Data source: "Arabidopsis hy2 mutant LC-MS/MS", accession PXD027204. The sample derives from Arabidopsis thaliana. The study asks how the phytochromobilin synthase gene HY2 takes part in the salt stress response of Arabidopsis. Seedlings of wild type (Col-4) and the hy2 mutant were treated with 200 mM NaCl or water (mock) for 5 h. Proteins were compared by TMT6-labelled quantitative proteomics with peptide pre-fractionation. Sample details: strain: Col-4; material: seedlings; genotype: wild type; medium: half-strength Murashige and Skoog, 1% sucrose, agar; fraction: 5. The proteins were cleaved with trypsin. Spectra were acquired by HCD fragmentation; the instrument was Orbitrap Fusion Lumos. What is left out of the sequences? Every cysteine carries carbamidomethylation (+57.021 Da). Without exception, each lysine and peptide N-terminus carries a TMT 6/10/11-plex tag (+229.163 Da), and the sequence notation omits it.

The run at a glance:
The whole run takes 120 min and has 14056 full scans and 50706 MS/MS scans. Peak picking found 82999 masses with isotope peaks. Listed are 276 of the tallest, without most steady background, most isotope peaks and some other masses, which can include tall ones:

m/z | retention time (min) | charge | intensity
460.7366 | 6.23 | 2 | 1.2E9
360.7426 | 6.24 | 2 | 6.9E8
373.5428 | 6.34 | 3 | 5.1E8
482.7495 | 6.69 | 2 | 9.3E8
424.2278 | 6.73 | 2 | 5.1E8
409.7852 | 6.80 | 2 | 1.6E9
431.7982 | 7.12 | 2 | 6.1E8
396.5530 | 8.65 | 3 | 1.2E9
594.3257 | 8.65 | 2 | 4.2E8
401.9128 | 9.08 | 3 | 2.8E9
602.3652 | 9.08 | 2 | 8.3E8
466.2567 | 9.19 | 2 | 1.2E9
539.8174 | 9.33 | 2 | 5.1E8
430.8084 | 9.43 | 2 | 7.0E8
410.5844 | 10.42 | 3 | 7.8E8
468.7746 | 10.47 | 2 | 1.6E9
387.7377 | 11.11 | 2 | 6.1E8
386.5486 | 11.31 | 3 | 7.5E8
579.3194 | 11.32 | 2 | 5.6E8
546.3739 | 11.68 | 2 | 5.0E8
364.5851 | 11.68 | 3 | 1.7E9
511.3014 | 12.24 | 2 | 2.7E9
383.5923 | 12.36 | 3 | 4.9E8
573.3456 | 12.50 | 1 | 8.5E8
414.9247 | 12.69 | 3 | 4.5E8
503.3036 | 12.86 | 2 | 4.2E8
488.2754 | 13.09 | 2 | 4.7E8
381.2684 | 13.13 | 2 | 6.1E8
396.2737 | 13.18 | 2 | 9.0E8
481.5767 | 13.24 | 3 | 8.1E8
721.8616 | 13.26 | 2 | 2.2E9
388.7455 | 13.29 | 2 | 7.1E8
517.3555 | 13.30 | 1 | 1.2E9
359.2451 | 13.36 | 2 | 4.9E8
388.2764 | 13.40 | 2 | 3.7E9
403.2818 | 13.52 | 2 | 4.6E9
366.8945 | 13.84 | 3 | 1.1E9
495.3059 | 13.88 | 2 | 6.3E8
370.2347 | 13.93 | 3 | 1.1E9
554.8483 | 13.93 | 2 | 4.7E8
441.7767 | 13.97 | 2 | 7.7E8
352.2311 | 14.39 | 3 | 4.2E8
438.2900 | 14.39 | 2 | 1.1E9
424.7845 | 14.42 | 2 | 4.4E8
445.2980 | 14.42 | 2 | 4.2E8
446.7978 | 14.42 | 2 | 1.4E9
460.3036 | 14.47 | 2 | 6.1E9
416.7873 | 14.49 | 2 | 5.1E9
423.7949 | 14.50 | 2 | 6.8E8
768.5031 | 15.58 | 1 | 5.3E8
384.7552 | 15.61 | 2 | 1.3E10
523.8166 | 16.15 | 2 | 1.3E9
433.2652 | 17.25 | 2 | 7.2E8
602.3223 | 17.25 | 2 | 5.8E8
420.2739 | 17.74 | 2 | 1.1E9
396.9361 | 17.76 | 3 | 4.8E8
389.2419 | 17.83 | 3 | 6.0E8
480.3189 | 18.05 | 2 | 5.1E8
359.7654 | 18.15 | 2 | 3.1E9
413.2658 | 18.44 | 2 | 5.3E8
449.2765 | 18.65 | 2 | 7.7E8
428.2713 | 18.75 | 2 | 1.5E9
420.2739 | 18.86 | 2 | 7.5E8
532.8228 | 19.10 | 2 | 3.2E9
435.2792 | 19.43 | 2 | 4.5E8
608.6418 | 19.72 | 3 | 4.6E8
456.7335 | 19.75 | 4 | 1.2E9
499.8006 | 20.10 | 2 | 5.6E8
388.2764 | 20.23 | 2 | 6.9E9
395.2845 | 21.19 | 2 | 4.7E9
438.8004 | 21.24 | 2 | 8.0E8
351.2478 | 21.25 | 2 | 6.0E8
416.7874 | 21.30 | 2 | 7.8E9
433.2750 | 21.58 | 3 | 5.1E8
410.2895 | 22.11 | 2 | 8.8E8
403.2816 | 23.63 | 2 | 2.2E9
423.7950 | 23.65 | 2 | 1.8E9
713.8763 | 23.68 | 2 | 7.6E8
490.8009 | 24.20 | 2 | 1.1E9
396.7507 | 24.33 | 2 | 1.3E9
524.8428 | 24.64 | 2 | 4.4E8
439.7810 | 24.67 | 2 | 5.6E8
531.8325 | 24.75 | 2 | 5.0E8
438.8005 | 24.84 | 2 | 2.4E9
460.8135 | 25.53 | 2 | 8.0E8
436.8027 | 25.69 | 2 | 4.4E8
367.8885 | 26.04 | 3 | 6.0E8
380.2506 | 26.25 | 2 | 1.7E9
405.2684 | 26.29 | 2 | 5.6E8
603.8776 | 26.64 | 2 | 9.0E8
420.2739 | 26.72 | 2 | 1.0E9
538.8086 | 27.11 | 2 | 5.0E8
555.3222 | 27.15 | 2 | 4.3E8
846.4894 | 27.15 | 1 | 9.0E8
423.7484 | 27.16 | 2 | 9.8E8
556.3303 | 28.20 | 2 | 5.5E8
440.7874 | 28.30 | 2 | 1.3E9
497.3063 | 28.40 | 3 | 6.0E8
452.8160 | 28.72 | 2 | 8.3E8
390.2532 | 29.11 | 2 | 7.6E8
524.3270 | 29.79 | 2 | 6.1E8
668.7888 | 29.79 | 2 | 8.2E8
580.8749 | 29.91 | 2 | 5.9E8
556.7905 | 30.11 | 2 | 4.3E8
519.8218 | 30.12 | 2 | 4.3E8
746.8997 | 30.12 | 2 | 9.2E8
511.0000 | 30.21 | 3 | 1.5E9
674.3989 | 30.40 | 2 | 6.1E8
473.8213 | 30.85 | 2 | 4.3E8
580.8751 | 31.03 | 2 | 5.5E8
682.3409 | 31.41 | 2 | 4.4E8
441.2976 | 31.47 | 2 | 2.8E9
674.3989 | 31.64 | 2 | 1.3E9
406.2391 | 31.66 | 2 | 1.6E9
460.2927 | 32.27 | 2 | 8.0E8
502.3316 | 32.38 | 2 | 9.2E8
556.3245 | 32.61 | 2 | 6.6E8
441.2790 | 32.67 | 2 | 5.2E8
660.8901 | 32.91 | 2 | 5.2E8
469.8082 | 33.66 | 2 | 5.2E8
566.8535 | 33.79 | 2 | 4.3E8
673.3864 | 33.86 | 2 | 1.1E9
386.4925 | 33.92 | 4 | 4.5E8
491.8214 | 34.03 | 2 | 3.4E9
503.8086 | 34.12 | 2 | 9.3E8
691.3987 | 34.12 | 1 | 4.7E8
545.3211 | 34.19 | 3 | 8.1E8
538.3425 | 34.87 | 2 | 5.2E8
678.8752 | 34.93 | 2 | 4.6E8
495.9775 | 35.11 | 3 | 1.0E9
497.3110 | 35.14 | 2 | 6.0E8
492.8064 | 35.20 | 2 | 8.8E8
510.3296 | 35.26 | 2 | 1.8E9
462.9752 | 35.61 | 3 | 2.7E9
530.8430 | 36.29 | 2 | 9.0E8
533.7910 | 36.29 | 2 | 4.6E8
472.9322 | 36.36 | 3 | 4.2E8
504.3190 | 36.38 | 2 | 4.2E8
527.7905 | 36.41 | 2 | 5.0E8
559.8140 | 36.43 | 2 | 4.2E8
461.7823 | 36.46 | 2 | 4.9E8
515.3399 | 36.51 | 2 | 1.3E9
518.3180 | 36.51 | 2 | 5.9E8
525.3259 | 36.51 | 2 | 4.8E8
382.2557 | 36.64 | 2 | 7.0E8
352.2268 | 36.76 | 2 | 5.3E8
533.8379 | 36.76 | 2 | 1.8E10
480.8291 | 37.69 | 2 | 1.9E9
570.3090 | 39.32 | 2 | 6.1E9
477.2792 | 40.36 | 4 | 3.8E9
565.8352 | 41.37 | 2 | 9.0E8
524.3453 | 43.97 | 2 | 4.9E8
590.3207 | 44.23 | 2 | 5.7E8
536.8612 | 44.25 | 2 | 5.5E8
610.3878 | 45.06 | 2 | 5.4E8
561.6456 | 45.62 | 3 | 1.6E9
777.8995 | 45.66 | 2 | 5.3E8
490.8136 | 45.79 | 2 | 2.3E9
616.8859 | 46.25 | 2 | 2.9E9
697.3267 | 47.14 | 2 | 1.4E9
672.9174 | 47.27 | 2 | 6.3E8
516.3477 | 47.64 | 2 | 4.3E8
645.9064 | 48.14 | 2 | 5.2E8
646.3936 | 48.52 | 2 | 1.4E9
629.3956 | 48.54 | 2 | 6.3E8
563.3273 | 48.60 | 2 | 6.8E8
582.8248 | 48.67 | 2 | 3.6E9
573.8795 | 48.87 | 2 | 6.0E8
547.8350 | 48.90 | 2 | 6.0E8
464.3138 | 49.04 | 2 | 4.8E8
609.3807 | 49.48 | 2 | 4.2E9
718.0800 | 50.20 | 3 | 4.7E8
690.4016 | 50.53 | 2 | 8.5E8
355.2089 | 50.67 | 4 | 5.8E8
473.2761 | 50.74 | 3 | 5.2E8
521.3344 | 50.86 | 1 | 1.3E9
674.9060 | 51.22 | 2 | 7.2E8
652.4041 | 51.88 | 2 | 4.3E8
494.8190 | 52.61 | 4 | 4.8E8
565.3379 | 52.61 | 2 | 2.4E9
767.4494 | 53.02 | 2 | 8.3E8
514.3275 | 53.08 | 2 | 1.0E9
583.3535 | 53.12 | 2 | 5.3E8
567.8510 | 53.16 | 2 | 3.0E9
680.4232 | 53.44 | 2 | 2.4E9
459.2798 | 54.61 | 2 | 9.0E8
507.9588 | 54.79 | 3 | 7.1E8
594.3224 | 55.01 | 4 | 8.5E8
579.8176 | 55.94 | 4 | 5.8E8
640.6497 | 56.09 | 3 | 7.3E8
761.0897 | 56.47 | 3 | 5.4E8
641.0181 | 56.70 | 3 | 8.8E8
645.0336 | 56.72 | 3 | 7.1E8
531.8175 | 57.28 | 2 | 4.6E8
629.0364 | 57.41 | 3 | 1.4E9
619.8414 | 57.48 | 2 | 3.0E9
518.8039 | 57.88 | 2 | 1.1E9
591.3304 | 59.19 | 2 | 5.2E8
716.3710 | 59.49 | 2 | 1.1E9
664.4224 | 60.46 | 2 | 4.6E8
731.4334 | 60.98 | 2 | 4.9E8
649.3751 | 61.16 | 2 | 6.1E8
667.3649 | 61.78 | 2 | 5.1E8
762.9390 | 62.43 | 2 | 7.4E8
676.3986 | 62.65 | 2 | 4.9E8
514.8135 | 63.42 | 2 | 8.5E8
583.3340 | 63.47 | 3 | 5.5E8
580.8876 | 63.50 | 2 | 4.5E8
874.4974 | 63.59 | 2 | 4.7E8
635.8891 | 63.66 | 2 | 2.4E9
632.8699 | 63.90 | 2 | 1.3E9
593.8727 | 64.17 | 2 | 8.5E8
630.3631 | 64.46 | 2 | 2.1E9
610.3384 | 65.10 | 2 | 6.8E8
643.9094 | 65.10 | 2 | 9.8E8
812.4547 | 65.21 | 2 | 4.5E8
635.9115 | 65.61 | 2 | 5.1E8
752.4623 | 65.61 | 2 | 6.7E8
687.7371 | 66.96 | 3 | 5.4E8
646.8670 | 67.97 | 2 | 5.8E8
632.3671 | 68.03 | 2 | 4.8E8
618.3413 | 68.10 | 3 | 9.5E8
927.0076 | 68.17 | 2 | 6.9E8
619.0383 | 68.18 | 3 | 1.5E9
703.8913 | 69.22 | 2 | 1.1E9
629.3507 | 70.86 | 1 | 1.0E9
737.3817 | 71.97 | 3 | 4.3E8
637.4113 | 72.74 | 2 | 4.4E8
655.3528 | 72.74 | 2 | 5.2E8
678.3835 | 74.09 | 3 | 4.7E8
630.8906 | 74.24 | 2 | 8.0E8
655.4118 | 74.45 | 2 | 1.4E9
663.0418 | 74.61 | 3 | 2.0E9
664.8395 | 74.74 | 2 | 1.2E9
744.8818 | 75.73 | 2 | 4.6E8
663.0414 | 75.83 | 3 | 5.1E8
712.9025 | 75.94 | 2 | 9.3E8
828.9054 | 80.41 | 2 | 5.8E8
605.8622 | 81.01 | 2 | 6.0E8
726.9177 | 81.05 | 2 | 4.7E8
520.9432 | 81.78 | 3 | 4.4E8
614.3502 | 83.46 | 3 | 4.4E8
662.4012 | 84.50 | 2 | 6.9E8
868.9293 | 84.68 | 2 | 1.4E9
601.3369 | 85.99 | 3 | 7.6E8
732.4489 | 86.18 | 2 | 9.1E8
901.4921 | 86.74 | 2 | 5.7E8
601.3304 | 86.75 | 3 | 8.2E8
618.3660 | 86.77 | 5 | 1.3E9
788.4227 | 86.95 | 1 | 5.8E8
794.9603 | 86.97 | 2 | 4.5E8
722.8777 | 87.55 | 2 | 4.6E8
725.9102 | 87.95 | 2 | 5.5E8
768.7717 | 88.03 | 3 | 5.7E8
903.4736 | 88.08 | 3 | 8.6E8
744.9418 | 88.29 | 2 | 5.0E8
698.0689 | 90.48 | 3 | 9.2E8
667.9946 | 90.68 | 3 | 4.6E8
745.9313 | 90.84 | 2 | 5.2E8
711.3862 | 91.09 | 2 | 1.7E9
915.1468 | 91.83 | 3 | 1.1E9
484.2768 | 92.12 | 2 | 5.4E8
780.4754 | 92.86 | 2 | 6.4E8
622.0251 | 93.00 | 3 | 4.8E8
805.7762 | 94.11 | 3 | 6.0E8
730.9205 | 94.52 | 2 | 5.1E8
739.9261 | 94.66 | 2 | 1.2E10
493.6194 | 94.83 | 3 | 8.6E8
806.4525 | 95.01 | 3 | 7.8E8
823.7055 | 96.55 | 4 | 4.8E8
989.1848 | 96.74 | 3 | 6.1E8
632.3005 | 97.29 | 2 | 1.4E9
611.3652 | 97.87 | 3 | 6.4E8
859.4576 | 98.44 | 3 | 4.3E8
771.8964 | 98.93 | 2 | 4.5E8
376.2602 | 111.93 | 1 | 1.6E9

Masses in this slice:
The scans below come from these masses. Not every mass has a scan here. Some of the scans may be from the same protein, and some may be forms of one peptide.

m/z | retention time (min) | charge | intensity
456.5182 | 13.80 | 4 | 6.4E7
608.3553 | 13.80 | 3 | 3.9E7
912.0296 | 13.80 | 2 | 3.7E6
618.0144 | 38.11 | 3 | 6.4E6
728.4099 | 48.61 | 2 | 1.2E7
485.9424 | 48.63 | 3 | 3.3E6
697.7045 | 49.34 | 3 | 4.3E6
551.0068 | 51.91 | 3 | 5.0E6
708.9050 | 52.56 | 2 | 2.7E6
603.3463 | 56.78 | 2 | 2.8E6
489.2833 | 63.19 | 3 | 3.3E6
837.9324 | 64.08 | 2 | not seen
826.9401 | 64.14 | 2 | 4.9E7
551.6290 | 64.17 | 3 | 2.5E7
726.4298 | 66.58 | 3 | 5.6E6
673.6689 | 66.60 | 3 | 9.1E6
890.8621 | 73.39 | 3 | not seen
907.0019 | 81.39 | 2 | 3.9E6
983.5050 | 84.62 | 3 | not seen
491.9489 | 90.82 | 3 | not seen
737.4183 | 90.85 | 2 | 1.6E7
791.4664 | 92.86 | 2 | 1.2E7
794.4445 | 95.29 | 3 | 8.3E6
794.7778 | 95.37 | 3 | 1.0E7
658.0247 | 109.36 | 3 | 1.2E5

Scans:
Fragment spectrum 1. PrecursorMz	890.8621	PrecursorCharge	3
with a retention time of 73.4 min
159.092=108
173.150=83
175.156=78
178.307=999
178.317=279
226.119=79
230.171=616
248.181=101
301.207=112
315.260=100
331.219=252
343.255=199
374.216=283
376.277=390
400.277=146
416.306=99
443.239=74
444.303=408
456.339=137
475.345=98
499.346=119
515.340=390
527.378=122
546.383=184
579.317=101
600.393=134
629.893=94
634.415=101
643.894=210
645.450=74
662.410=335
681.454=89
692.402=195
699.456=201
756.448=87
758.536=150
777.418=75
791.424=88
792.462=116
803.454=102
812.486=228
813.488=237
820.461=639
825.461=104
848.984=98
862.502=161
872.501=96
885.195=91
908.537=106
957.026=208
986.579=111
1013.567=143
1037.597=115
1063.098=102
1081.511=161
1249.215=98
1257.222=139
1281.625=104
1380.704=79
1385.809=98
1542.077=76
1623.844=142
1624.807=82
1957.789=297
Peak labels: 376.277 y1 +K, 475.345 y2 +V, 546.383 y3 +A, 645.450 y4 +V, 758.536 y5 +L, 986.579 y14²⁺, 343.255 b1 +L, 456.339 b2 +L, 527.378 b3 +A, 643.894 b8²⁺, 756.448 b10²⁺ +PQ, 848.984 b12²⁺ +GQ, 957.026 b14²⁺ +TD, 1013.567 b15²⁺ +L, 1063.098 b16²⁺ +V, 315.260 a1, 885.195 precursor-NH3³⁺, 230.171 intact tag
Peptide call: LLAGDKTEPQGQTDLVAVK
Conf.: 0.99
Competing matches: none
Source protein: Uncharacterized protein (AXX17_At4g16310, A0A178UZF5)

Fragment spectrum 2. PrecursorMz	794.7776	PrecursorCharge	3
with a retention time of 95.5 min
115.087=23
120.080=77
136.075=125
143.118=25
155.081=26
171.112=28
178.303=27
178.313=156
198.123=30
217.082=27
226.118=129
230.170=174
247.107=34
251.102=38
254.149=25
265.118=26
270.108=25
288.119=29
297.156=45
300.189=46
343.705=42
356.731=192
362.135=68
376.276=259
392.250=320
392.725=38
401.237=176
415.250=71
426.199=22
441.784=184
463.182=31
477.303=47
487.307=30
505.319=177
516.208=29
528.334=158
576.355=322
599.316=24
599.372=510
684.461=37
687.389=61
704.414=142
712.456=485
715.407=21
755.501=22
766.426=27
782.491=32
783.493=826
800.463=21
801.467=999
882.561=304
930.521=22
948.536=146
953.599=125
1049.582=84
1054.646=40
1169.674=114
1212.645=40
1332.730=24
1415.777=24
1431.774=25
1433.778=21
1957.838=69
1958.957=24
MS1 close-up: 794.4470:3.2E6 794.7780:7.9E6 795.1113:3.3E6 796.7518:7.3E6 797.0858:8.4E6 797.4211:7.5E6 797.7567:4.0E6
Peak labels: 376.276 y1 +K, 505.319 y2 +E, 576.355 y3 +A, 704.414 y4 +Q, 801.467 y5 +P, 401.237 y5²⁺, 948.536 y6 +F, 1049.582 y7 +T, 1212.645 y8 +Y, 415.250 b2 +NA, 528.334 b3 +L, 599.372 b4 +A, 712.456 b5 +I, 783.493 b6 +A, 882.561 b7 +V, 953.599 b8 +A, 1054.646 b9 +T, 1169.674 b10 +D, 1332.730 b11 +Y, 1433.778 b12 +T, 487.307 y2-H2O, 687.389 y4-NH3, 343.705 y4-H2O²⁺, 392.725 y5-NH3²⁺, 930.521 y6-H2O, 1415.777 b12-H2O, 684.461 a5, 755.501 a6, 143.118 int. AV-CO, 171.112 int. AV, 198.123 int. PQ-CO, 217.082 int. TD, 226.118 int. PQ, 247.107 int. YT-H2O, 265.118 int. YT, 270.108 int. ATD-H2O, 288.119 int. ATD, 297.156 int. PQA, 426.199 int. PQAE, 120.080 Imm-F, 136.075 Imm-Y, 230.170 intact tag
Peptide call: NALAIAVATDYTFPQAEK isolated at M+1
Conf.: 0.99
Competing matches: none
Source protein: Large ribosomal subunit protein uL10x (RPP0C, P57691)

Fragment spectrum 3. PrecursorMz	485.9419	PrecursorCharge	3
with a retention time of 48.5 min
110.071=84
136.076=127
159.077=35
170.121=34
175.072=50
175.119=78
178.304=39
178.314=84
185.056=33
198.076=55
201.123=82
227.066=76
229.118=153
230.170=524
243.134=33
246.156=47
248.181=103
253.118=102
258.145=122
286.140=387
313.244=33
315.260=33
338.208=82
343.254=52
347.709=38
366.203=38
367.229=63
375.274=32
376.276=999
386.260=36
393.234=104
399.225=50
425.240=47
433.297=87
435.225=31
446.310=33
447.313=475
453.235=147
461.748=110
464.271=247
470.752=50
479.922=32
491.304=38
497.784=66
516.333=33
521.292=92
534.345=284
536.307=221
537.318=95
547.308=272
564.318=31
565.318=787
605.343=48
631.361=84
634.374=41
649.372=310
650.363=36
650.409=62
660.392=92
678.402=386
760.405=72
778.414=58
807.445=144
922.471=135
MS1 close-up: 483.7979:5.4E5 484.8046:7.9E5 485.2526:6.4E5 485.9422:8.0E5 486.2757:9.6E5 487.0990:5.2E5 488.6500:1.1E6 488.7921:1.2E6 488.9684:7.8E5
Peak labels: 376.276 y1 +K, 447.313 y2 +A, 534.345 y3 +S, 649.372 y4 +D, 778.414 y5 +E, 393.234 b1 +Y, 464.271 b2 +A, 565.318 b3 +T, 678.402 b4 +L, 807.445 b5 +E, 922.471 b6 +D, 516.333 y3-H2O, 631.361 y4-H2O, 760.405 y5-H2O, 547.308 b3-H2O, 660.392 b4-H2O, 537.318 a3, 650.409 a4, 159.077 int. SA, 243.134 int. LE, 136.076 Imm-Y, 230.170 intact tag
Peptide call: YATLEDSAK
Conf.: 0.99
Competing matches: none
Source protein: Organelle RRM domain-containing protein 2, mitochondrial (ORRM2, Q9FIU6)

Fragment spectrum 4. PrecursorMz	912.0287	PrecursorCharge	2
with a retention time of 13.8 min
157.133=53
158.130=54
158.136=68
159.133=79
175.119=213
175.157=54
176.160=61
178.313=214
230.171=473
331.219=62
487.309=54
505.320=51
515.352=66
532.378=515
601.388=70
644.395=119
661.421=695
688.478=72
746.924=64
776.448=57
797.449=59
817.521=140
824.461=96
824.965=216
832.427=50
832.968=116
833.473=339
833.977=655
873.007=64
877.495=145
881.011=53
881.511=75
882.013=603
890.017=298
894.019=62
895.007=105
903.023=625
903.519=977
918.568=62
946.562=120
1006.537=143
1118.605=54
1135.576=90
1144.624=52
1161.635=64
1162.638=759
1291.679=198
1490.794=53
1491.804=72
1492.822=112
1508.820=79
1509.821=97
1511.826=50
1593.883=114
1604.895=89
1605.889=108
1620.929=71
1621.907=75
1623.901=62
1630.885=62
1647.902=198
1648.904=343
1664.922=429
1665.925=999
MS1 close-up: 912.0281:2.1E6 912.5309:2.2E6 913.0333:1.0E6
Peak labels: 175.119 y1 +R, 532.378 y2 +K, 661.421 y3 +E, 776.448 y4 +D, 877.495 y5 +T, 1006.537 y6 +E, 1135.576 y7 +E, 746.924 y8²⁺ +K, 331.219 b1 +T, 688.478 b2 +K, 817.521 b3 +E, 946.562 b4 +E, 1162.638 b6 +TD, 1291.679 b7 +E, 824.965 b8²⁺ +K, 515.352 y2-NH3, 644.395 y3-NH3, 1144.624 b6-H2O, 918.568 a4, 903.023 precursor-H2O²⁺, 903.519 precursor-NH3²⁺, 487.309 int. KE, 230.171 intact tag
Peptide call: TKEETDEKR
Conf.: 0.99
Competing matches: none
Source protein: UPF0603 protein At1g54780, chloroplastic (At1g54780, Q9ZVL6)

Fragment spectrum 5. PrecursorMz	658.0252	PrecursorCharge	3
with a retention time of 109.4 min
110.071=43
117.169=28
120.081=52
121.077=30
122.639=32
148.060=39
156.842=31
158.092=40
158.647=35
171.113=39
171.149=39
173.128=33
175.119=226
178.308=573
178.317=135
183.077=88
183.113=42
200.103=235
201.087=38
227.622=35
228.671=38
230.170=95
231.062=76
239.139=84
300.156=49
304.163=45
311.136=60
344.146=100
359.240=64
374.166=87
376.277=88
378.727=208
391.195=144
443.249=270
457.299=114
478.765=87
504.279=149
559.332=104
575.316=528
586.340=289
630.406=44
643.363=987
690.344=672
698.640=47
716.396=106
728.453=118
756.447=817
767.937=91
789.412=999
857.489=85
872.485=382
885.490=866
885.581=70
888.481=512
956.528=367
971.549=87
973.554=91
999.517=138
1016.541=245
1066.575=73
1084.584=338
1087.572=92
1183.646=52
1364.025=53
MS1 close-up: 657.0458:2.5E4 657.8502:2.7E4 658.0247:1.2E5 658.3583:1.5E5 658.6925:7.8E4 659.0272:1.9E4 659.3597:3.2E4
Peak labels: 175.119 y1 +R, 304.163 y2 +E, 391.195 y3 +S, 504.279 y4 +L, 575.316 y5 +A, 690.344 y6 +D, 789.412 y7 +V, 888.481 y8 +V, 1016.541 y9 +Q, 1087.572 y10 +A, 457.299 b2 +NL, 586.340 b3 +E, 643.363 b4 +G, 756.447 b5 +L, 885.490 b6 +E, 956.528 b7 +A, 1084.584 b8 +Q, 1183.646 b9 +V, 158.092 y1-NH3, 374.166 y3-NH3, 999.517 y9-NH3, 1066.575 b8-H2O, 728.453 a5, 857.489 a6, 171.113 int. GL, 183.077 int. EA-H2O, 200.103 int. AQ, 201.087 int. EA, 300.156 int. LEG, 230.170 intact tag
Peptide call: NLEGLEAQVVDALSER
Conf.: 0.99
Competing matches: none
Source protein: Protein GRIP (GRIP, Q8S2T0)

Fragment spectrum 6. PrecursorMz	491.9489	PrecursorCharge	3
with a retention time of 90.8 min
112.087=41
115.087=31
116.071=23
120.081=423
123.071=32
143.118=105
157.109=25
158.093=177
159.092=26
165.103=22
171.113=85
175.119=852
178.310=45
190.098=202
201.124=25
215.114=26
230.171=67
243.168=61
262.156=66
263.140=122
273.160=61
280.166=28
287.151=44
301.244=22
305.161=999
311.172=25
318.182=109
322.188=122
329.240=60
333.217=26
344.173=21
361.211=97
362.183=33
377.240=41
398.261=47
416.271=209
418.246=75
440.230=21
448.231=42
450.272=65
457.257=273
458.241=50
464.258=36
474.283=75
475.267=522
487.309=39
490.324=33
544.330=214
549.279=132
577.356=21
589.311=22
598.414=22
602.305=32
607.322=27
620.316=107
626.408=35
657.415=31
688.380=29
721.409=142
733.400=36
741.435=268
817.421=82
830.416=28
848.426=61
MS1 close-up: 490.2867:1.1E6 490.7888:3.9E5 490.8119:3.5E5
Peak labels: 175.119 y1 +R, 448.231 y3 +SW, 549.279 y4 +T, 620.316 y5 +A, 733.400 y6 +L, 848.426 y7 +D, 329.240 b1 +V, 416.271 b2 +S, 626.408 b4 +PI, 741.435 b5 +D, 157.109 y1-H2O, 158.093 y1-NH3, 344.173 y2-NH3, 602.305 y5-H2O, 830.416 y7-H2O, 398.261 b2-H2O, 301.244 a1, 598.414 a4, 112.087 Imm-R-NH3, 159.092 Imm-W, 230.171 intact tag
Peptide call: VSPIDLATSWR
Conf.: 0.99
Competing matches: none
Source protein: 6-phosphofructo-2-kinase/fructose-2,6-bisphosphatase (FKFBP, Q9MB58)

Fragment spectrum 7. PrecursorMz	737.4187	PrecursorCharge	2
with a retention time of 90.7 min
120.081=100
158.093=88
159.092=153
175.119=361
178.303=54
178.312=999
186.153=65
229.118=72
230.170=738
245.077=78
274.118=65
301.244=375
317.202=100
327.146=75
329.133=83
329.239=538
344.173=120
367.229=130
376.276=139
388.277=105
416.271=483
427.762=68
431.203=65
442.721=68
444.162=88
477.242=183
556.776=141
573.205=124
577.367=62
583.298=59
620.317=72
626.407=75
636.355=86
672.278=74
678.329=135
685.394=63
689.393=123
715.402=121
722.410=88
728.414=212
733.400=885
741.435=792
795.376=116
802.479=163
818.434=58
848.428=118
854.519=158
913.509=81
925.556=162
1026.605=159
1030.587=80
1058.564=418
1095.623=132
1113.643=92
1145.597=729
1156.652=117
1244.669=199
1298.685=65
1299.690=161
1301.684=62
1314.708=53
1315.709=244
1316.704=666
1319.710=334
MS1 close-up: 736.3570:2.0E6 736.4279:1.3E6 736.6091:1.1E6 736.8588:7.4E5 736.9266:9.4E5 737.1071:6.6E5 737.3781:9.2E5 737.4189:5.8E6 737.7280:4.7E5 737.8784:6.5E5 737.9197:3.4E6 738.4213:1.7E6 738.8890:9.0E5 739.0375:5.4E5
The same neutral mass as scan 6, in a different charge state and at about the same time. Shared peaks include scan 6's b1, b2, b4, b5, y1, y5, y6 and y7.
Peak labels: 175.119 y1 +R, 620.317 y5, 733.400 y6 +L, 848.428 y7 +D, 1058.564 y9 +PI, 1145.597 y10 +S, 329.239 b1 +V, 416.271 b2 +S, 626.407 b4 +PI, 741.435 b5 +D, 854.519 b6 +L, 925.556 b7 +A, 1026.605 b8 +T, 1113.643 b9 +S, 158.093 y1-NH3, 344.173 y2-NH3, 431.203 y3-NH3, 1095.623 b9-H2O, 301.244 a1, 388.277 a2, 728.414 precursor-H2O²⁺, 229.118 int. ID, 274.118 int. SW, 159.092 Imm-W, 230.170 intact tag
Peptide call: VSPIDLATSWR
Conf.: 0.99
Competing matches: none
Source protein: 6-phosphofructo-2-kinase/fructose-2,6-bisphosphatase (FKFBP, Q9MB58)

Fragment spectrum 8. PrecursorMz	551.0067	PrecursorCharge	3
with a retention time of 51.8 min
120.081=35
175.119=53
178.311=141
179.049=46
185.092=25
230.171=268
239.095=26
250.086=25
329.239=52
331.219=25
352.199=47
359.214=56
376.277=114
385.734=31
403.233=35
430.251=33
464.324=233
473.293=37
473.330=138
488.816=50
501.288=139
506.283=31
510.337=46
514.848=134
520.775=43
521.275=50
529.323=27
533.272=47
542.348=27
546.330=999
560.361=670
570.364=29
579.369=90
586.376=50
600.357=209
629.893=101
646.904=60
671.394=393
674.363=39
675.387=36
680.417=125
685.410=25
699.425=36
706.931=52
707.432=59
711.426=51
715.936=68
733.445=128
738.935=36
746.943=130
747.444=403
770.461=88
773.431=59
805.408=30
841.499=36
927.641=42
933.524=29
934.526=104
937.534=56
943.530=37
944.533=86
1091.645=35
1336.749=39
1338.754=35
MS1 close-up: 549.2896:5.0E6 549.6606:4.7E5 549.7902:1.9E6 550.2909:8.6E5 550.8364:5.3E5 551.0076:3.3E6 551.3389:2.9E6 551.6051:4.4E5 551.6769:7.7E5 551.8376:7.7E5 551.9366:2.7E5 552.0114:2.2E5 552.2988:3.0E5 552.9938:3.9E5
Peak labels: 376.277 y1 +K, 560.361 y3 +PS, 675.387 y4 +D, 646.904 y7²⁺ +FLK, 359.214 b1 +E, 506.283 b2 +F, 488.816 b4²⁺ +LK, 1091.645 b5 +D, 546.330 b5²⁺, 542.348 y3-H2O, 331.219 a1, 586.376 int. LKD, 733.445 int. FLKD, 120.081 Imm-F, 230.171 intact tag
Peptide call: EFLKDPSK
Conf.: 0.95
Competing matches: none
Source protein: Large ribosomal subunit protein uL10x (RPP0C, P57691)

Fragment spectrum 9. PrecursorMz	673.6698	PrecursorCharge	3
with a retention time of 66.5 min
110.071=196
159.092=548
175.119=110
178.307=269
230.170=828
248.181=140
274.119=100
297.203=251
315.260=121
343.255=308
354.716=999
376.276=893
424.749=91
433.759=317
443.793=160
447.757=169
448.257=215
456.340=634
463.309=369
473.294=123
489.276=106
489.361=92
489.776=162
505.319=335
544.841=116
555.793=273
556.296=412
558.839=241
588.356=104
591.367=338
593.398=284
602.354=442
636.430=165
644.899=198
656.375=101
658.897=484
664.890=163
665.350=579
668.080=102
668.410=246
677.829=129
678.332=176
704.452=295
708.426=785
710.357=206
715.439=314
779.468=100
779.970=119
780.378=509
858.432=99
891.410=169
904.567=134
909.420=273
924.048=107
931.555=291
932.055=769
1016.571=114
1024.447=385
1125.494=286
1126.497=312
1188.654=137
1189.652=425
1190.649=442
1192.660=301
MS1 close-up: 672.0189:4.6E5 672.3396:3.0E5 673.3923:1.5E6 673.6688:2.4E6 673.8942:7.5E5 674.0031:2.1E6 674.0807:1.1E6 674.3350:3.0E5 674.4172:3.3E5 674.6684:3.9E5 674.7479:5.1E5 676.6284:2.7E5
Peak labels: 376.276 y1 +K, 505.319 y2 +E, 665.350 y3 +C, 780.378 y4 +D, 909.420 y5 +E, 1024.447 y6 +D, 1125.494 y7 +T, 343.255 b1 +I, 456.340 b2 +L, 593.398 b3 +H, 297.203 b3²⁺, 708.426 b4 +D, 354.716 b4²⁺, 447.757 b5²⁺ +W, 555.793 b7²⁺ +TD, 677.829 b9²⁺ +ED, 891.410 y5-H2O, 489.276 b6-H2O²⁺, 315.260 a1, 110.071 Imm-H, 159.092 Imm-W, 230.170 intact tag, 678.332 b9²⁺ isotope, 1126.497 y7 isotope
Peptide call: ILHDWTDEDCEK
Conf.: 0.99
Competing matches: none
Source protein: Indole glucosinolate O-methyltransferase 5 (IGMT5, Q9SRD4)

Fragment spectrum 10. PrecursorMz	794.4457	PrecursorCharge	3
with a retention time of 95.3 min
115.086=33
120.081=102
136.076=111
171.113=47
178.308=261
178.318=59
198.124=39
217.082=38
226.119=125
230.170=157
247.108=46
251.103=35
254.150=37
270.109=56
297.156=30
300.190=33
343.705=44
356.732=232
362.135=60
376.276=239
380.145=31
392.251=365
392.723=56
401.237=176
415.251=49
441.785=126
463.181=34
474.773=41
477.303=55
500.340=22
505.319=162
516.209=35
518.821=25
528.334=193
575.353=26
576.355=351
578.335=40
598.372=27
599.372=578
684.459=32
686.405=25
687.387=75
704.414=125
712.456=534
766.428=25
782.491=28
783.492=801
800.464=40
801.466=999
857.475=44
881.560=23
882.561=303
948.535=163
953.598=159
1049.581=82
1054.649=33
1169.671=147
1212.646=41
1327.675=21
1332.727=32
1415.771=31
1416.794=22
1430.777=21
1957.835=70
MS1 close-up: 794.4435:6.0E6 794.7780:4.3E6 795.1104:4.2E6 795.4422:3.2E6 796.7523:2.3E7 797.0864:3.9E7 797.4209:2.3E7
Peak labels: 376.276 y1 +K, 505.319 y2 +E, 576.355 y3 +A, 704.414 y4 +Q, 801.466 y5 +P, 401.237 y5²⁺, 948.535 y6 +F, 474.773 y6²⁺, 1049.581 y7 +T, 1212.646 y8 +Y, 1327.675 y9 +D, 415.251 b2 +NA, 528.334 b3 +L, 599.372 b4 +A, 712.456 b5 +I, 783.492 b6 +A, 882.561 b7 +V, 953.598 b8 +A, 1054.649 b9 +T, 1169.671 b10 +D, 1332.727 b11 +Y, 686.405 y4-H2O, 687.387 y4-NH3, 343.705 y4-H2O²⁺, 392.723 y5-NH3²⁺, 1415.771 b12-H2O, 500.340 a3, 684.459 a5, 171.113 int. AV, 198.124 int. PQ-CO, 217.082 int. TD, 226.119 int. PQ, 297.156 int. PQA, 362.135 int. TDY-H2O, 380.145 int. TDY, 120.081 Imm-F, 136.076 Imm-Y, 230.170 intact tag
Peptide call: NALAIAVATDYTFPQAEK
Conf.: 0.99
Competing matches: none
Source protein: Large ribosomal subunit protein uL10x (RPP0C, P57691)

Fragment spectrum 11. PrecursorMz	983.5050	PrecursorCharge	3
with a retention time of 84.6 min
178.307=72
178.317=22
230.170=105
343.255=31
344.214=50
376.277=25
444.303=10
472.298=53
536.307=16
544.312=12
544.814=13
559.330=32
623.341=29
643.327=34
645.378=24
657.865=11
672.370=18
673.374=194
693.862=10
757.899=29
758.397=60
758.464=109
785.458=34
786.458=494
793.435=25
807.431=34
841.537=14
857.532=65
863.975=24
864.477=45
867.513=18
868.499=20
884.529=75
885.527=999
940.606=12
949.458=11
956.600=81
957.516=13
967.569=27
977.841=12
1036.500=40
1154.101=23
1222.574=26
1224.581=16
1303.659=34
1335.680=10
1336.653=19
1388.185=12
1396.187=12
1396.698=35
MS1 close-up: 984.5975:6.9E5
Peak labels: 376.277 y1 +K, 536.307 y2 +C, 623.341 y3 +S, 1036.500 y6 +SYY, 1222.574 y7 +W, 344.214 b1 +N, 643.327 b4 +PSD, 544.312 b6²⁺ +SK, 757.899 b10²⁺, 807.431 b11²⁺ +V, 863.975 b12²⁺ +L, 977.841 precursor-NH3³⁺, 230.170 intact tag, 544.814 b6²⁺ isotope, 864.477 b12²⁺ isotope
Peptide call: NPSDSKPESNVLWSYYSCK
Conf.: 0.45
Competing matches: NPSDSKPESNVIWSYYSCK 0.45
Leucine and isoleucine cannot be told apart here.
Source protein: Probable methyltransferase At1g29790 (CLSC5, Q8RWB7)

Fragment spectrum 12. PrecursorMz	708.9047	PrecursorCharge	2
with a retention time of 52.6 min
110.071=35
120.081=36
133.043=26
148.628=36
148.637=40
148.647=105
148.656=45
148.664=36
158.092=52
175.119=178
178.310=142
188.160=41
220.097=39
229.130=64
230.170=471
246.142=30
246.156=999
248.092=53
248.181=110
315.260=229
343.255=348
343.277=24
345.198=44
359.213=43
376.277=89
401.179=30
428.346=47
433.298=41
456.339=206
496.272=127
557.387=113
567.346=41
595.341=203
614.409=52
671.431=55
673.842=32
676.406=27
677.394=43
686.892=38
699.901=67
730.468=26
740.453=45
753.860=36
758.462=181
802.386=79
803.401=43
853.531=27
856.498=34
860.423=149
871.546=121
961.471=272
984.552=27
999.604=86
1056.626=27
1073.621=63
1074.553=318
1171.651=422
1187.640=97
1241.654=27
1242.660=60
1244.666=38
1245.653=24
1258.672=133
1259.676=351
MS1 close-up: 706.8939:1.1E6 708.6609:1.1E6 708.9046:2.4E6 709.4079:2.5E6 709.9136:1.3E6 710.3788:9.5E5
Peak labels: 175.119 y1 +R, 246.156 y2 +A, 803.401 y8, 860.423 y9 +G, 961.471 y10 +T, 1074.553 y11 +L, 343.255 b1 +L, 456.339 b2 +L, 557.387 b3 +T, 614.409 b4 +G, 671.431 b5 +G, 758.462 b6 +S, 871.546 b7 +L, 999.604 b8 +Q, 1056.626 b9 +G, 1171.651 b10 +D, 158.092 y1-NH3, 229.130 y2-NH3, 401.179 y4-NH3, 740.453 b6-H2O, 853.531 b7-H2O, 315.260 a1, 428.346 a2, 730.468 a6, 699.901 precursor-H2O²⁺, 230.170 intact tag
Peptide call: LLTGGSLQGDAR
Conf.: 0.99
Competing matches: none
Source protein: 6-phosphofructo-2-kinase/fructose-2,6-bisphosphatase (FKFBP, Q9MB58)

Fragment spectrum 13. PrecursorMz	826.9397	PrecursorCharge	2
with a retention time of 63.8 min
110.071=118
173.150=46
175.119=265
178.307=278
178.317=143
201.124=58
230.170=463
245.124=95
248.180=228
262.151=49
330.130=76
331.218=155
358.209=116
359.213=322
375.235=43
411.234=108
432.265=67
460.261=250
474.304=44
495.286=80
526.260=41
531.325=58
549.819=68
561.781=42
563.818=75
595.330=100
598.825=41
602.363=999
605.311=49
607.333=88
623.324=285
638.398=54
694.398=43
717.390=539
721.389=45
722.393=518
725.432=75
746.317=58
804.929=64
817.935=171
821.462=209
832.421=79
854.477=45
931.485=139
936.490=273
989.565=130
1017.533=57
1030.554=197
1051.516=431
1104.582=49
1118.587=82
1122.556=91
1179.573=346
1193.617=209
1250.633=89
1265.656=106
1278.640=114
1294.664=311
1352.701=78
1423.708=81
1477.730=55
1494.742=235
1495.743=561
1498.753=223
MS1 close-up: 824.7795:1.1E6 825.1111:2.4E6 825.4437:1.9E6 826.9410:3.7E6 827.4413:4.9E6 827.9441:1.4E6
Peak labels: 175.119 y1 +R, 262.151 y2 +S, 375.235 y3 +L, 474.304 y4 +V, 531.325 y5 +G, 602.363 y6 +A, 717.390 y7 +D, 832.421 y8 +D, 931.485 y9 +V, 1030.554 y10 +V, 1193.617 y11 +Y, 1294.664 y12 +T, 359.213 b1 +E, 460.261 b2 +T, 623.324 b3 +Y, 722.393 b4 +V, 821.462 b5 +V, 936.490 b6 +D, 1051.516 b7 +D, 1122.556 b8 +A, 1179.573 b9 +G, 1278.640 b10 +V, 245.124 y2-NH3, 358.209 y3-NH3, 605.311 b3-H2O, 331.218 a1, 432.265 a2, 595.330 a3, 694.398 a4, 817.935 precursor-H2O²⁺, 201.124 int. LS, 330.130 int. VDD, 230.170 intact tag
Peptide call: ETYVVDDAGVLSR
Conf.: 0.99
Competing matches: none
Source protein: UPF0603 protein At1g54780, chloroplastic (At1g54780, Q9ZVL6)

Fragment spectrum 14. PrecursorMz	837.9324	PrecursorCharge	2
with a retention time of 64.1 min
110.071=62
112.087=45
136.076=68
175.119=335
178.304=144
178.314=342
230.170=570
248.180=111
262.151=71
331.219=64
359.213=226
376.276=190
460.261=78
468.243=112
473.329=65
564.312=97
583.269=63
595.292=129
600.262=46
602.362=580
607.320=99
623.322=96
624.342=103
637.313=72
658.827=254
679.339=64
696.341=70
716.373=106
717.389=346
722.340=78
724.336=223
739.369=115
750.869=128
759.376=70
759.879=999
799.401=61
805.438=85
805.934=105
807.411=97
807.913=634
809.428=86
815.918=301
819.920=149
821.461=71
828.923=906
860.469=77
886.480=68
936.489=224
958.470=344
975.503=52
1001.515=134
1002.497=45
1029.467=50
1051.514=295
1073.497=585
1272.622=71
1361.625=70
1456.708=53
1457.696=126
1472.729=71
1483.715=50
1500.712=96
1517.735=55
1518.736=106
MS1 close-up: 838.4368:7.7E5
Relative to scan 13, the neutral mass is about 21.99 Da heavier. The peaks in common include that scan's b1, b2, b3, b5, y1, y2, y6 and y7. Moved by the same mass: that scan's b6 to 958.470, b7 to 1073.497.
Peak labels: 175.119 y1 +R, 262.151 y2 +S, 602.362 y6, 717.389 y7 +D, 658.827 y12²⁺, 359.213 b1 +E, 460.261 b2 +T, 623.322 b3 +Y, 821.461 b5 +VV, 958.470 b6 +D[Cation:Na], 1073.497 b7 +D, 331.219 a1, 828.923 precursor-H2O²⁺, 112.087 Imm-R-NH3, 136.076 Imm-Y, 230.170 intact tag
Peptide call: ETYVVDDAGVLSR with a sodium ion in place of a proton (+21.982 Da) (unlocalised)
Conf.: 0.90
Competing matches: none
Source protein: UPF0603 protein At1g54780, chloroplastic (At1g54780, Q9ZVL6)

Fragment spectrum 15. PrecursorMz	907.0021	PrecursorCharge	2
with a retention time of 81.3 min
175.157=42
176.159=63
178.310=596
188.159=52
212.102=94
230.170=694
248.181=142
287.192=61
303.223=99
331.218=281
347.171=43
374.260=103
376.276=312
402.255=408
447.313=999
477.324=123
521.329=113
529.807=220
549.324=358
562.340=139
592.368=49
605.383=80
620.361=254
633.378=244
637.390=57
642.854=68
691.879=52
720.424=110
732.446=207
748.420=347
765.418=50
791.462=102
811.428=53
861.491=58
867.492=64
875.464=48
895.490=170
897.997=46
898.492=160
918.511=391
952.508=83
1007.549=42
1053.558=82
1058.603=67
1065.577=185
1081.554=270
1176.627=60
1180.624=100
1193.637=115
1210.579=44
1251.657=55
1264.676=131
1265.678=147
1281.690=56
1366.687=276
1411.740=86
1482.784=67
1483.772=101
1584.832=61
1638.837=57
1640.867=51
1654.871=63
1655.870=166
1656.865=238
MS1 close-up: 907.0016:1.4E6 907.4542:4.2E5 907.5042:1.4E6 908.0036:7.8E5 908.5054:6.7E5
Peak labels: 376.276 y1 +K, 447.313 y2 +A, 562.340 y3 +D, 633.378 y4 +A, 732.446 y5 +V, 861.491 y6 +E, 918.511 y7 +G, 1065.577 y8 +F, 1193.637 y9 +Q, 1264.676 y10 +A, 1411.740 y11 +F, 1482.784 y12 +A, 331.218 b1 +T, 402.255 b2 +A, 549.324 b3 +F, 620.361 b4 +A, 748.420 b5 +Q, 895.490 b6 +F, 952.508 b7 +G, 1081.554 b8 +E, 1180.624 b9 +V, 1251.657 b10 +A, 1366.687 b11 +D, 303.223 a1, 374.260 a2, 521.329 a3, 592.368 a4, 720.424 a5, 867.492 a6, 1053.558 a8, 897.997 precursor-H2O²⁺, 898.492 precursor-NH3²⁺, 347.171 int. FAQ, 230.170 intact tag, 1265.678 y10 isotope
Peptide call: TAFAQFGEVADAK
Conf.: 0.99
Competing matches: none
Source protein: Organelle RRM domain-containing protein 2, mitochondrial (ORRM2, Q9FIU6)

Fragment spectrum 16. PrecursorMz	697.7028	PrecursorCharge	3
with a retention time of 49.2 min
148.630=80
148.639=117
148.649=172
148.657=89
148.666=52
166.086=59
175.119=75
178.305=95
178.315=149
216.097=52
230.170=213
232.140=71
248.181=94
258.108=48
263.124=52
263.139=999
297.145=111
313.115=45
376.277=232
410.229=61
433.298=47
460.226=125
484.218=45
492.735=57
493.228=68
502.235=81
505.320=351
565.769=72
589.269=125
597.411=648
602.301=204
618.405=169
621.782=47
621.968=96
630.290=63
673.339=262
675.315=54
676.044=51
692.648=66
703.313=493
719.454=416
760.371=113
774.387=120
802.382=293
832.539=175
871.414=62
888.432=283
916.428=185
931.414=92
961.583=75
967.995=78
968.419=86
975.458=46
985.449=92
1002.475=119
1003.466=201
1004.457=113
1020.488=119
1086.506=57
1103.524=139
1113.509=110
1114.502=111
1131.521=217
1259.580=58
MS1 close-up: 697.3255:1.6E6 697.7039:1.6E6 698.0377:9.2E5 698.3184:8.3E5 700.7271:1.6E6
Peak labels: 376.277 y1 +K, 505.320 y2 +E, 618.405 y3 +L, 719.454 y4 +T, 832.539 y5 +I, 961.583 y6 +E, 602.301 b3 +QED, 673.339 b4 +A, 760.371 b5 +S, 888.432 b6 +Q, 1002.475 b7 +N, 1259.580 b9 +QE, 985.449 b7-NH3, 1113.509 b8-NH3, 230.170 intact tag, 1114.502 b8-NH3 isotope
Peptide call: QEDASQNQEITLEK
Conf.: 0.99
Competing matches: none
Source protein: Uncharacterized protein (AXX17_At4g16310, A0A178UZF5)

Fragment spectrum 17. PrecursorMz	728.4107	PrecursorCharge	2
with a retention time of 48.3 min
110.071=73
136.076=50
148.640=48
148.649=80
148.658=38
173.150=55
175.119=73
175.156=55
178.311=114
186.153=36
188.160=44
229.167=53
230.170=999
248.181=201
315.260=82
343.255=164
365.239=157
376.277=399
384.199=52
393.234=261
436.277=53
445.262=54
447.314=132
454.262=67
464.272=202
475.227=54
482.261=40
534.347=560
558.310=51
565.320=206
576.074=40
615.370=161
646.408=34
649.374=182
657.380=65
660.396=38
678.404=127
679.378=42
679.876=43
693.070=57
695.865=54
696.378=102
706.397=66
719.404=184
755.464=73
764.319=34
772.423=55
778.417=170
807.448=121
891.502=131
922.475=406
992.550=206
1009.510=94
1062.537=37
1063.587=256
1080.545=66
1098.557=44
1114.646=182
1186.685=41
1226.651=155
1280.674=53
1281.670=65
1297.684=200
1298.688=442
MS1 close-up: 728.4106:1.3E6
The same neutral mass as scan 3, in a different charge state and at about the same time. The peaks in common include scan 3's b4, b5, b6, y1, y2, y3, y4 and y5.
Peak labels: 376.277 y1 +K, 447.314 y2 +A, 534.347 y3 +S, 649.374 y4 +D, 778.417 y5 +E, 891.502 y6 +L, 992.550 y7 +T, 1063.587 y8 +A, 393.234 b1 +Y, 464.272 b2 +A, 565.320 b3 +T, 678.404 b4 +L, 807.448 b5 +E, 922.475 b6 +D, 1009.510 b7 +S, 1080.545 b8 +A, 660.396 b4-H2O, 1062.537 b8-H2O, 365.239 a1, 436.277 a2, 719.404 precursor-H2O²⁺, 136.076 Imm-Y, 230.170 intact tag
Peptide call: YATLEDSAK
Conf.: 0.99
Competing matches: none
Source protein: Organelle RRM domain-containing protein 2, mitochondrial (ORRM2, Q9FIU6)

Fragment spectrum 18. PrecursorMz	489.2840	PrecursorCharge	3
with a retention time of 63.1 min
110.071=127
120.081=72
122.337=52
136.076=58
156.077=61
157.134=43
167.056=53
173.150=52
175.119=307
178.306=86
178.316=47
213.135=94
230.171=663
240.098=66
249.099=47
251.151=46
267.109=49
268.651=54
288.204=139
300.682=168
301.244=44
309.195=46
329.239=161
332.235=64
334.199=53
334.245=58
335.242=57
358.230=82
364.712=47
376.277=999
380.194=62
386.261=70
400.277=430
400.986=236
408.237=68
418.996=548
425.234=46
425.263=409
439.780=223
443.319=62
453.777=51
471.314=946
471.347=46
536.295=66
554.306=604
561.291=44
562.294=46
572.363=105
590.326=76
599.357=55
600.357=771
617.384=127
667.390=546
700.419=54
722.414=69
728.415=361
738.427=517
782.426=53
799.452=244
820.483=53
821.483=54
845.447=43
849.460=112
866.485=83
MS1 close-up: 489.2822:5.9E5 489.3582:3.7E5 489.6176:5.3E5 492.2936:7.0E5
Peak labels: 175.119 y1 +R, 288.204 y2 +L, 425.263 y3 +H, 213.135 y3²⁺, 554.306 y4 +E, 667.390 y5 +L, 334.199 y5²⁺, 738.427 y6 +A, 866.485 y7 +Q, 329.239 b1 +V, 400.277 b2 +A, 471.314 b3 +A, 600.357 b4 +E, 728.415 b5 +Q, 799.452 b6 +A, 408.237 y3-NH3, 536.295 y4-H2O, 268.651 y4-H2O²⁺, 849.460 y7-NH3, 425.234 y7-NH3²⁺, 782.426 b6-NH3, 301.244 a1, 443.319 a3, 572.363 a4, 700.419 a5, 249.099 int. EH-H2O, 251.151 int. HL, 267.109 int. EH, 380.194 int. LEH, 110.071 Imm-H, 230.171 intact tag
Peptide call: VAAEQALEHLR
Conf.: 0.99
Competing matches: none
Source protein: Protein GRIP (GRIP, Q8S2T0)

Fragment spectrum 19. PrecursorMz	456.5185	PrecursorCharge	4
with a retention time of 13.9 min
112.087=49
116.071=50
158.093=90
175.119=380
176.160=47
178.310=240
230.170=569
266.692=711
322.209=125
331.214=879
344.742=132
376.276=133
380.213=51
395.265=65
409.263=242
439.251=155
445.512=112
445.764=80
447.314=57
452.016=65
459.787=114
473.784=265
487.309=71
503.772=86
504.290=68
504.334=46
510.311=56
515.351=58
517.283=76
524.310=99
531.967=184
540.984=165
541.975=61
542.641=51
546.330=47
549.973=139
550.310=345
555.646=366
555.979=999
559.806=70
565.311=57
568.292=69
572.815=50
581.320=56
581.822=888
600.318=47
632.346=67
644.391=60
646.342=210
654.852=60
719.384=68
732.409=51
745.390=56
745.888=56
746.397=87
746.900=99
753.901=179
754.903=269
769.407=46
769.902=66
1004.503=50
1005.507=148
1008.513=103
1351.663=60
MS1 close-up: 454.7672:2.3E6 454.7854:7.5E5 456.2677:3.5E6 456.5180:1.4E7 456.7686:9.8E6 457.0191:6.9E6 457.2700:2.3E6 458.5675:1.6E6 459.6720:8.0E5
Peak labels: 175.119 y1 +R, 266.692 y2²⁺ +K, 439.251 y5²⁺ +TDE, 503.772 y6²⁺ +E, 568.292 y7²⁺ +E, 344.742 b2²⁺ +TK, 409.263 b3²⁺ +E, 473.784 b4²⁺ +E, 524.310 b5²⁺ +T, 581.822 b6²⁺ +D, 646.342 b7²⁺ +E, 158.093 y1-NH3, 515.351 y2-NH3, 644.391 y3-NH3, 322.209 y3-H2O²⁺, 380.213 y4-NH3²⁺, 572.815 b6-H2O²⁺, 452.016 precursor-H2O⁴⁺, 487.309 int. KE, 112.087 Imm-R-NH3, 230.170 intact tag
Peptide call: TKEETDEKR
Conf.: 0.98
Competing matches: none
Source protein: UPF0603 protein At1g54780, chloroplastic (At1g54780, Q9ZVL6)

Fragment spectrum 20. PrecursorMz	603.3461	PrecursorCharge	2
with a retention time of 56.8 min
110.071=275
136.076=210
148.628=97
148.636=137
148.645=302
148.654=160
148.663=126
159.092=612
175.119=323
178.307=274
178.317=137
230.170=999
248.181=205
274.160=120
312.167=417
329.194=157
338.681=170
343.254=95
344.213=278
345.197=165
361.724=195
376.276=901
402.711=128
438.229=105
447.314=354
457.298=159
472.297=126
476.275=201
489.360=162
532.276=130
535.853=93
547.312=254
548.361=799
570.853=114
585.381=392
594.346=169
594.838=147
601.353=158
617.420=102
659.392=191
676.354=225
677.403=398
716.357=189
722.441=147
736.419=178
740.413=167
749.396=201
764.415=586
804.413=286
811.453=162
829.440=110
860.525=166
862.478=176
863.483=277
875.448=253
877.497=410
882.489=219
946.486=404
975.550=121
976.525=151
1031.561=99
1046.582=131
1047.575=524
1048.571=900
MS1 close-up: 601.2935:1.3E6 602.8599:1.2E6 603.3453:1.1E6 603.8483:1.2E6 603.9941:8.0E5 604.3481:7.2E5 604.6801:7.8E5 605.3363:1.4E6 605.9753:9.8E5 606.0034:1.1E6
Peak labels: 175.119 y1 +R, 329.194 y3 +PG, 749.396 y7, 862.478 y8 +I, 344.213 b1 +N, 457.298 b2 +I, 601.353 b4 +SG, 764.415 b5 +Y, 877.497 b6 +L, 312.167 y3-NH3, 736.419 a5, 594.346 precursor-H2O²⁺, 594.838 precursor-NH3²⁺, 136.076 Imm-Y, 230.170 intact tag
Peptide call: NISGYLPGR
Conf.: 0.99
Competing matches: none
Source protein: 6-phosphofructo-2-kinase/fructose-2,6-bisphosphatase (FKFBP, Q9MB58)

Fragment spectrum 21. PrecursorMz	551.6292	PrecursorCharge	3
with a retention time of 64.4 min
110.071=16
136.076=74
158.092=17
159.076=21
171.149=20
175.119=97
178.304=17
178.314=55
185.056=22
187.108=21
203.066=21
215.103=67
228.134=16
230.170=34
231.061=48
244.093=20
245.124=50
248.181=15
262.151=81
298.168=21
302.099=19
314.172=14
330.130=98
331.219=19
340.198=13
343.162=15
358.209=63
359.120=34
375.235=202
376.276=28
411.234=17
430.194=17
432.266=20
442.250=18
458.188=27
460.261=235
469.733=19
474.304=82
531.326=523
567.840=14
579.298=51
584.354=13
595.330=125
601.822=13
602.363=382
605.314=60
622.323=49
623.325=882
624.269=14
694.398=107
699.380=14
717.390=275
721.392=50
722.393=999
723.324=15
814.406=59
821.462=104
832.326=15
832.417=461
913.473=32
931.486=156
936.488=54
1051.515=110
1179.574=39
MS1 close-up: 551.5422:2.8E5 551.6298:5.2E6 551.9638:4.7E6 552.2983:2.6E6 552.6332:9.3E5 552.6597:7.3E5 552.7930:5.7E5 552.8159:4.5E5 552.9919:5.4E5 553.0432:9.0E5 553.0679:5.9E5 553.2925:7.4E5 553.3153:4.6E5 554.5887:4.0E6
The same neutral mass as scan 13, at another charge. Shared peaks include that scan's y2, y3, y4, y5, y6, y7, y8 and y9.
Peak labels: 175.119 y1 +R, 262.151 y2 +S, 375.235 y3 +L, 474.304 y4 +V, 531.326 y5 +G, 602.363 y6 +A, 717.390 y7 +D, 832.417 y8 +D, 931.486 y9 +V, 460.261 b2 +ET, 623.325 b3 +Y, 722.393 b4 +V, 821.462 b5 +V, 936.488 b6 +D, 1051.515 b7 +D, 1179.574 b9 +AG, 158.092 y1-NH3, 245.124 y2-NH3, 358.209 y3-NH3, 584.354 y6-H2O, 699.380 y7-H2O, 814.406 y8-H2O, 913.473 y9-H2O, 442.250 b2-H2O, 605.314 b3-H2O, 331.219 a1, 432.266 a2, 595.330 a3, 694.398 a4, 187.108 int. VD-CO, 203.066 int. DD-CO, 215.103 int. VD, 228.134 int. AGV, 231.061 int. DD, 244.093 int. DAG, 302.099 int. DDA, 314.172 int. VVD, 330.130 int. VDD, 343.162 int. DAGV, 359.120 int. DDAG, 136.076 Imm-Y, 230.170 intact tag
Peptide call: ETYVVDDAGVLSR
Conf.: 0.99
Competing matches: none
Source protein: UPF0603 protein At1g54780, chloroplastic (At1g54780, Q9ZVL6)

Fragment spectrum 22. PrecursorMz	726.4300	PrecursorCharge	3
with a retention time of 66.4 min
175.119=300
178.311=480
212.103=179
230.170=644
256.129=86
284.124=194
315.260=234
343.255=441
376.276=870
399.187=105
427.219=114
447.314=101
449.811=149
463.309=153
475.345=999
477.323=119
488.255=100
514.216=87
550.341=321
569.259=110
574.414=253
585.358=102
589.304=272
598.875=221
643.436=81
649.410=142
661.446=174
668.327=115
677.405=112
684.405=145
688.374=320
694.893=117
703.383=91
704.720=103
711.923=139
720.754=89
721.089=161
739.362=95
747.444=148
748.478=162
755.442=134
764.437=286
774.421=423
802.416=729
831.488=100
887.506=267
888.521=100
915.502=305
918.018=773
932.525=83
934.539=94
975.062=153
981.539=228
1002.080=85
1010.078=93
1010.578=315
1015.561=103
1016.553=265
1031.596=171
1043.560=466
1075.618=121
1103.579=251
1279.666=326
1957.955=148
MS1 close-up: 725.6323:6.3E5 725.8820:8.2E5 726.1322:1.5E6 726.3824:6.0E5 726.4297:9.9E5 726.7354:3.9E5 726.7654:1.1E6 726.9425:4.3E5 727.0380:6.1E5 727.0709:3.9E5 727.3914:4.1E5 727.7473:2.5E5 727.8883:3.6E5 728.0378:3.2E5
Peak labels: 175.119 y1 +R, 684.405 y6, 755.442 y7 +A, 981.539 y9 +PE, 1279.666 y12 +PSN, 918.018 y15²⁺ +PTK, 343.255 b1 +L, 449.811 b4²⁺ +PTK, 598.875 b7²⁺ +PSN, 711.923 b9²⁺ +PE, 747.444 b10²⁺ +A, 831.488 b12²⁺ +PA, 1002.080 b15²⁺ +LLD, 315.260 a1, 720.754 precursor-NH3³⁺, 230.170 intact tag, 721.089 precursor-NH3³⁺ isotope
Peptide call: LPTKPSNPEAPALLDR
Conf.: 0.90
Competing matches: none
Source protein: Indole glucosinolate O-methyltransferase 5 (IGMT5, Q9SRD4)
Further peaks fit a co-eluting peptide: EETVNLQPNPSVDDTPGESSVVK/4 at m/z 725.63, with 376.276 y1, 475.345 y2, 488.255 b2, 574.414 y3, 589.304 b3, 661.446 y4, 688.374 b4, 748.478 y5, 802.416 b5, 915.502 b6, 934.539 y7, 1031.596 y8, 1043.560 b7

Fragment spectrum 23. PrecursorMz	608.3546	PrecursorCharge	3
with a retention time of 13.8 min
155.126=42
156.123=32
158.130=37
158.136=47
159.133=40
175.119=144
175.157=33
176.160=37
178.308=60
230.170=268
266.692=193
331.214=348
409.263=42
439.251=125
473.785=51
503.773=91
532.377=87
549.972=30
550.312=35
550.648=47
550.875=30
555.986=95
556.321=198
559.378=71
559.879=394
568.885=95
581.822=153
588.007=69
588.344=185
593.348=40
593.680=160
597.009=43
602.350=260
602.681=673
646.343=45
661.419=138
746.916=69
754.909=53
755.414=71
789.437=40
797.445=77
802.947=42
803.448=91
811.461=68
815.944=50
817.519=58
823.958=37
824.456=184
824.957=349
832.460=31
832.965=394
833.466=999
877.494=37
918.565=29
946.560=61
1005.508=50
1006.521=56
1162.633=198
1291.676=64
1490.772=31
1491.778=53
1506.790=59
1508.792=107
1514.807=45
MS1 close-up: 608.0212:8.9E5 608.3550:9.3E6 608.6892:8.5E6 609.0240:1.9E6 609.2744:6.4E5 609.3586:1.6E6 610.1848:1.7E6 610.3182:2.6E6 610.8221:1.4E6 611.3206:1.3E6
Same neutral mass as scan 4, at another charge and at about the same time. Shared peaks include scan 4's b4, b6, b7, y1, y2, y3, y5 and y8²⁺.
Peak labels: 175.119 y1 +R, 532.377 y2 +K, 266.692 y2²⁺, 661.419 y3 +E, 877.494 y5 +TD, 439.251 y5²⁺, 503.773 y6²⁺ +E, 746.916 y8²⁺ +KE, 331.214 b1 +T, 817.519 b3 +KE, 409.263 b3²⁺, 946.560 b4 +E, 473.785 b4²⁺, 1162.633 b6 +TD, 581.822 b6²⁺, 1291.676 b7 +E, 646.343 b7²⁺, 918.565 a4, 602.350 precursor-H2O³⁺, 602.681 precursor-NH3³⁺, 230.170 intact tag
Peptide call: TKEETDEKR
Conf.: 0.99
Competing matches: none
Source protein: UPF0603 protein At1g54780, chloroplastic (At1g54780, Q9ZVL6)

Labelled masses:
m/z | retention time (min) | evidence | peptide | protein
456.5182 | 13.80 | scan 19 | TKEETDEKR | At1g54780
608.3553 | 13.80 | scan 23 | TKEETDEKR | At1g54780
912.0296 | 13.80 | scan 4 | TKEETDEKR | At1g54780
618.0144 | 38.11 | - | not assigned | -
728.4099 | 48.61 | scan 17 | YATLEDSAK | ORRM2
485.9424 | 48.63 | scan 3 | YATLEDSAK | ORRM2
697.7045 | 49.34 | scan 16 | QEDASQNQEITLEK | Uncharacterized protein (A0A178UZF5)
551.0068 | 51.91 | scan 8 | EFLKDPSK | RPP0C
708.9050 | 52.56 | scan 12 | LLTGGSLQGDAR | FKFBP
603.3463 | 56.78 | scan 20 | NISGYLPGR | FKFBP
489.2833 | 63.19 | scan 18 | VAAEQALEHLR | GRIP
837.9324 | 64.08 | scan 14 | ETYVVDDAGVLSR and a sodium ion in place of a proton (+21.982 Da), position not fixed by the fragments | At1g54780
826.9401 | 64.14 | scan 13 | ETYVVDDAGVLSR | At1g54780
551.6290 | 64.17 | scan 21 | ETYVVDDAGVLSR | At1g54780
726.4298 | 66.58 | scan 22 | LPTKPSNPEAPALLDR | IGMT5
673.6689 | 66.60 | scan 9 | ILHDWTDEDCEK | IGMT5
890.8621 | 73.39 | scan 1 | LLAGDKTEPQGQTDLVAVK | Uncharacterized protein (A0A178UZF5)
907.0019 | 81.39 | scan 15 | TAFAQFGEVADAK | ORRM2
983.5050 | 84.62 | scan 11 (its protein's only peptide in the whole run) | NPSDSKPESNVLWSYYSCK (I or L uncertain) | CLSC5 (rests on one peptide)
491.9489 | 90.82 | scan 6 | VSPIDLATSWR | FKFBP
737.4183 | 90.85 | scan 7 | VSPIDLATSWR | FKFBP
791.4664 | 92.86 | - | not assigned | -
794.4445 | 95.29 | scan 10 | NALAIAVATDYTFPQAEK | RPP0C
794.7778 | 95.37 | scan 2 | NALAIAVATDYTFPQAEK isolated at M+1 | RPP0C
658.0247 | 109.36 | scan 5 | NLEGLEAQVVDALSER | GRIP

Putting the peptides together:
- Scans 1 and 16: 2 peptides of Uncharacterized protein (AXX17_At4g16310, A0A178UZF5). These scans cover residues 375-393 and 673-686 of its 785 residues.
- Scans 2, 8 and 10: 2 peptides of Large ribosomal subunit protein uL10x (RPP0C, P57691). These scans cover residues 249-266 and 269-276 of its 323 residues.
- Scans 3, 15 and 17: 2 peptides of Organelle RRM domain-containing protein 2, mitochondrial (ORRM2, Q9FIU6). These scans cover residues 74-86 and 104-112 of its 156 residues.
- Scans 4, 13, 14, 19, 21 and 23: 2 peptides of UPF0603 protein At1g54780, chloroplastic (At1g54780, Q9ZVL6). These scans cover residues 97-109 and 248-256 of its 285 residues.
- Scans 5 and 18: 2 peptides of Protein GRIP (GRIP, Q8S2T0). These scans cover residues 106-116 and 292-307 of its 788 residues.
- Scans 6, 7, 12 and 20: 3 peptides of 6-phosphofructo-2-kinase/fructose-2,6-bisphosphatase (FKFBP, Q9MB58). These scans cover residues 105-116, 139-149 and 530-538 of its 744 residues.
- Scans 9 and 22: 2 peptides of Indole glucosinolate O-methyltransferase 5 (IGMT5, Q9SRD4). These scans cover residues 68-83 and 268-279 of its 367 residues.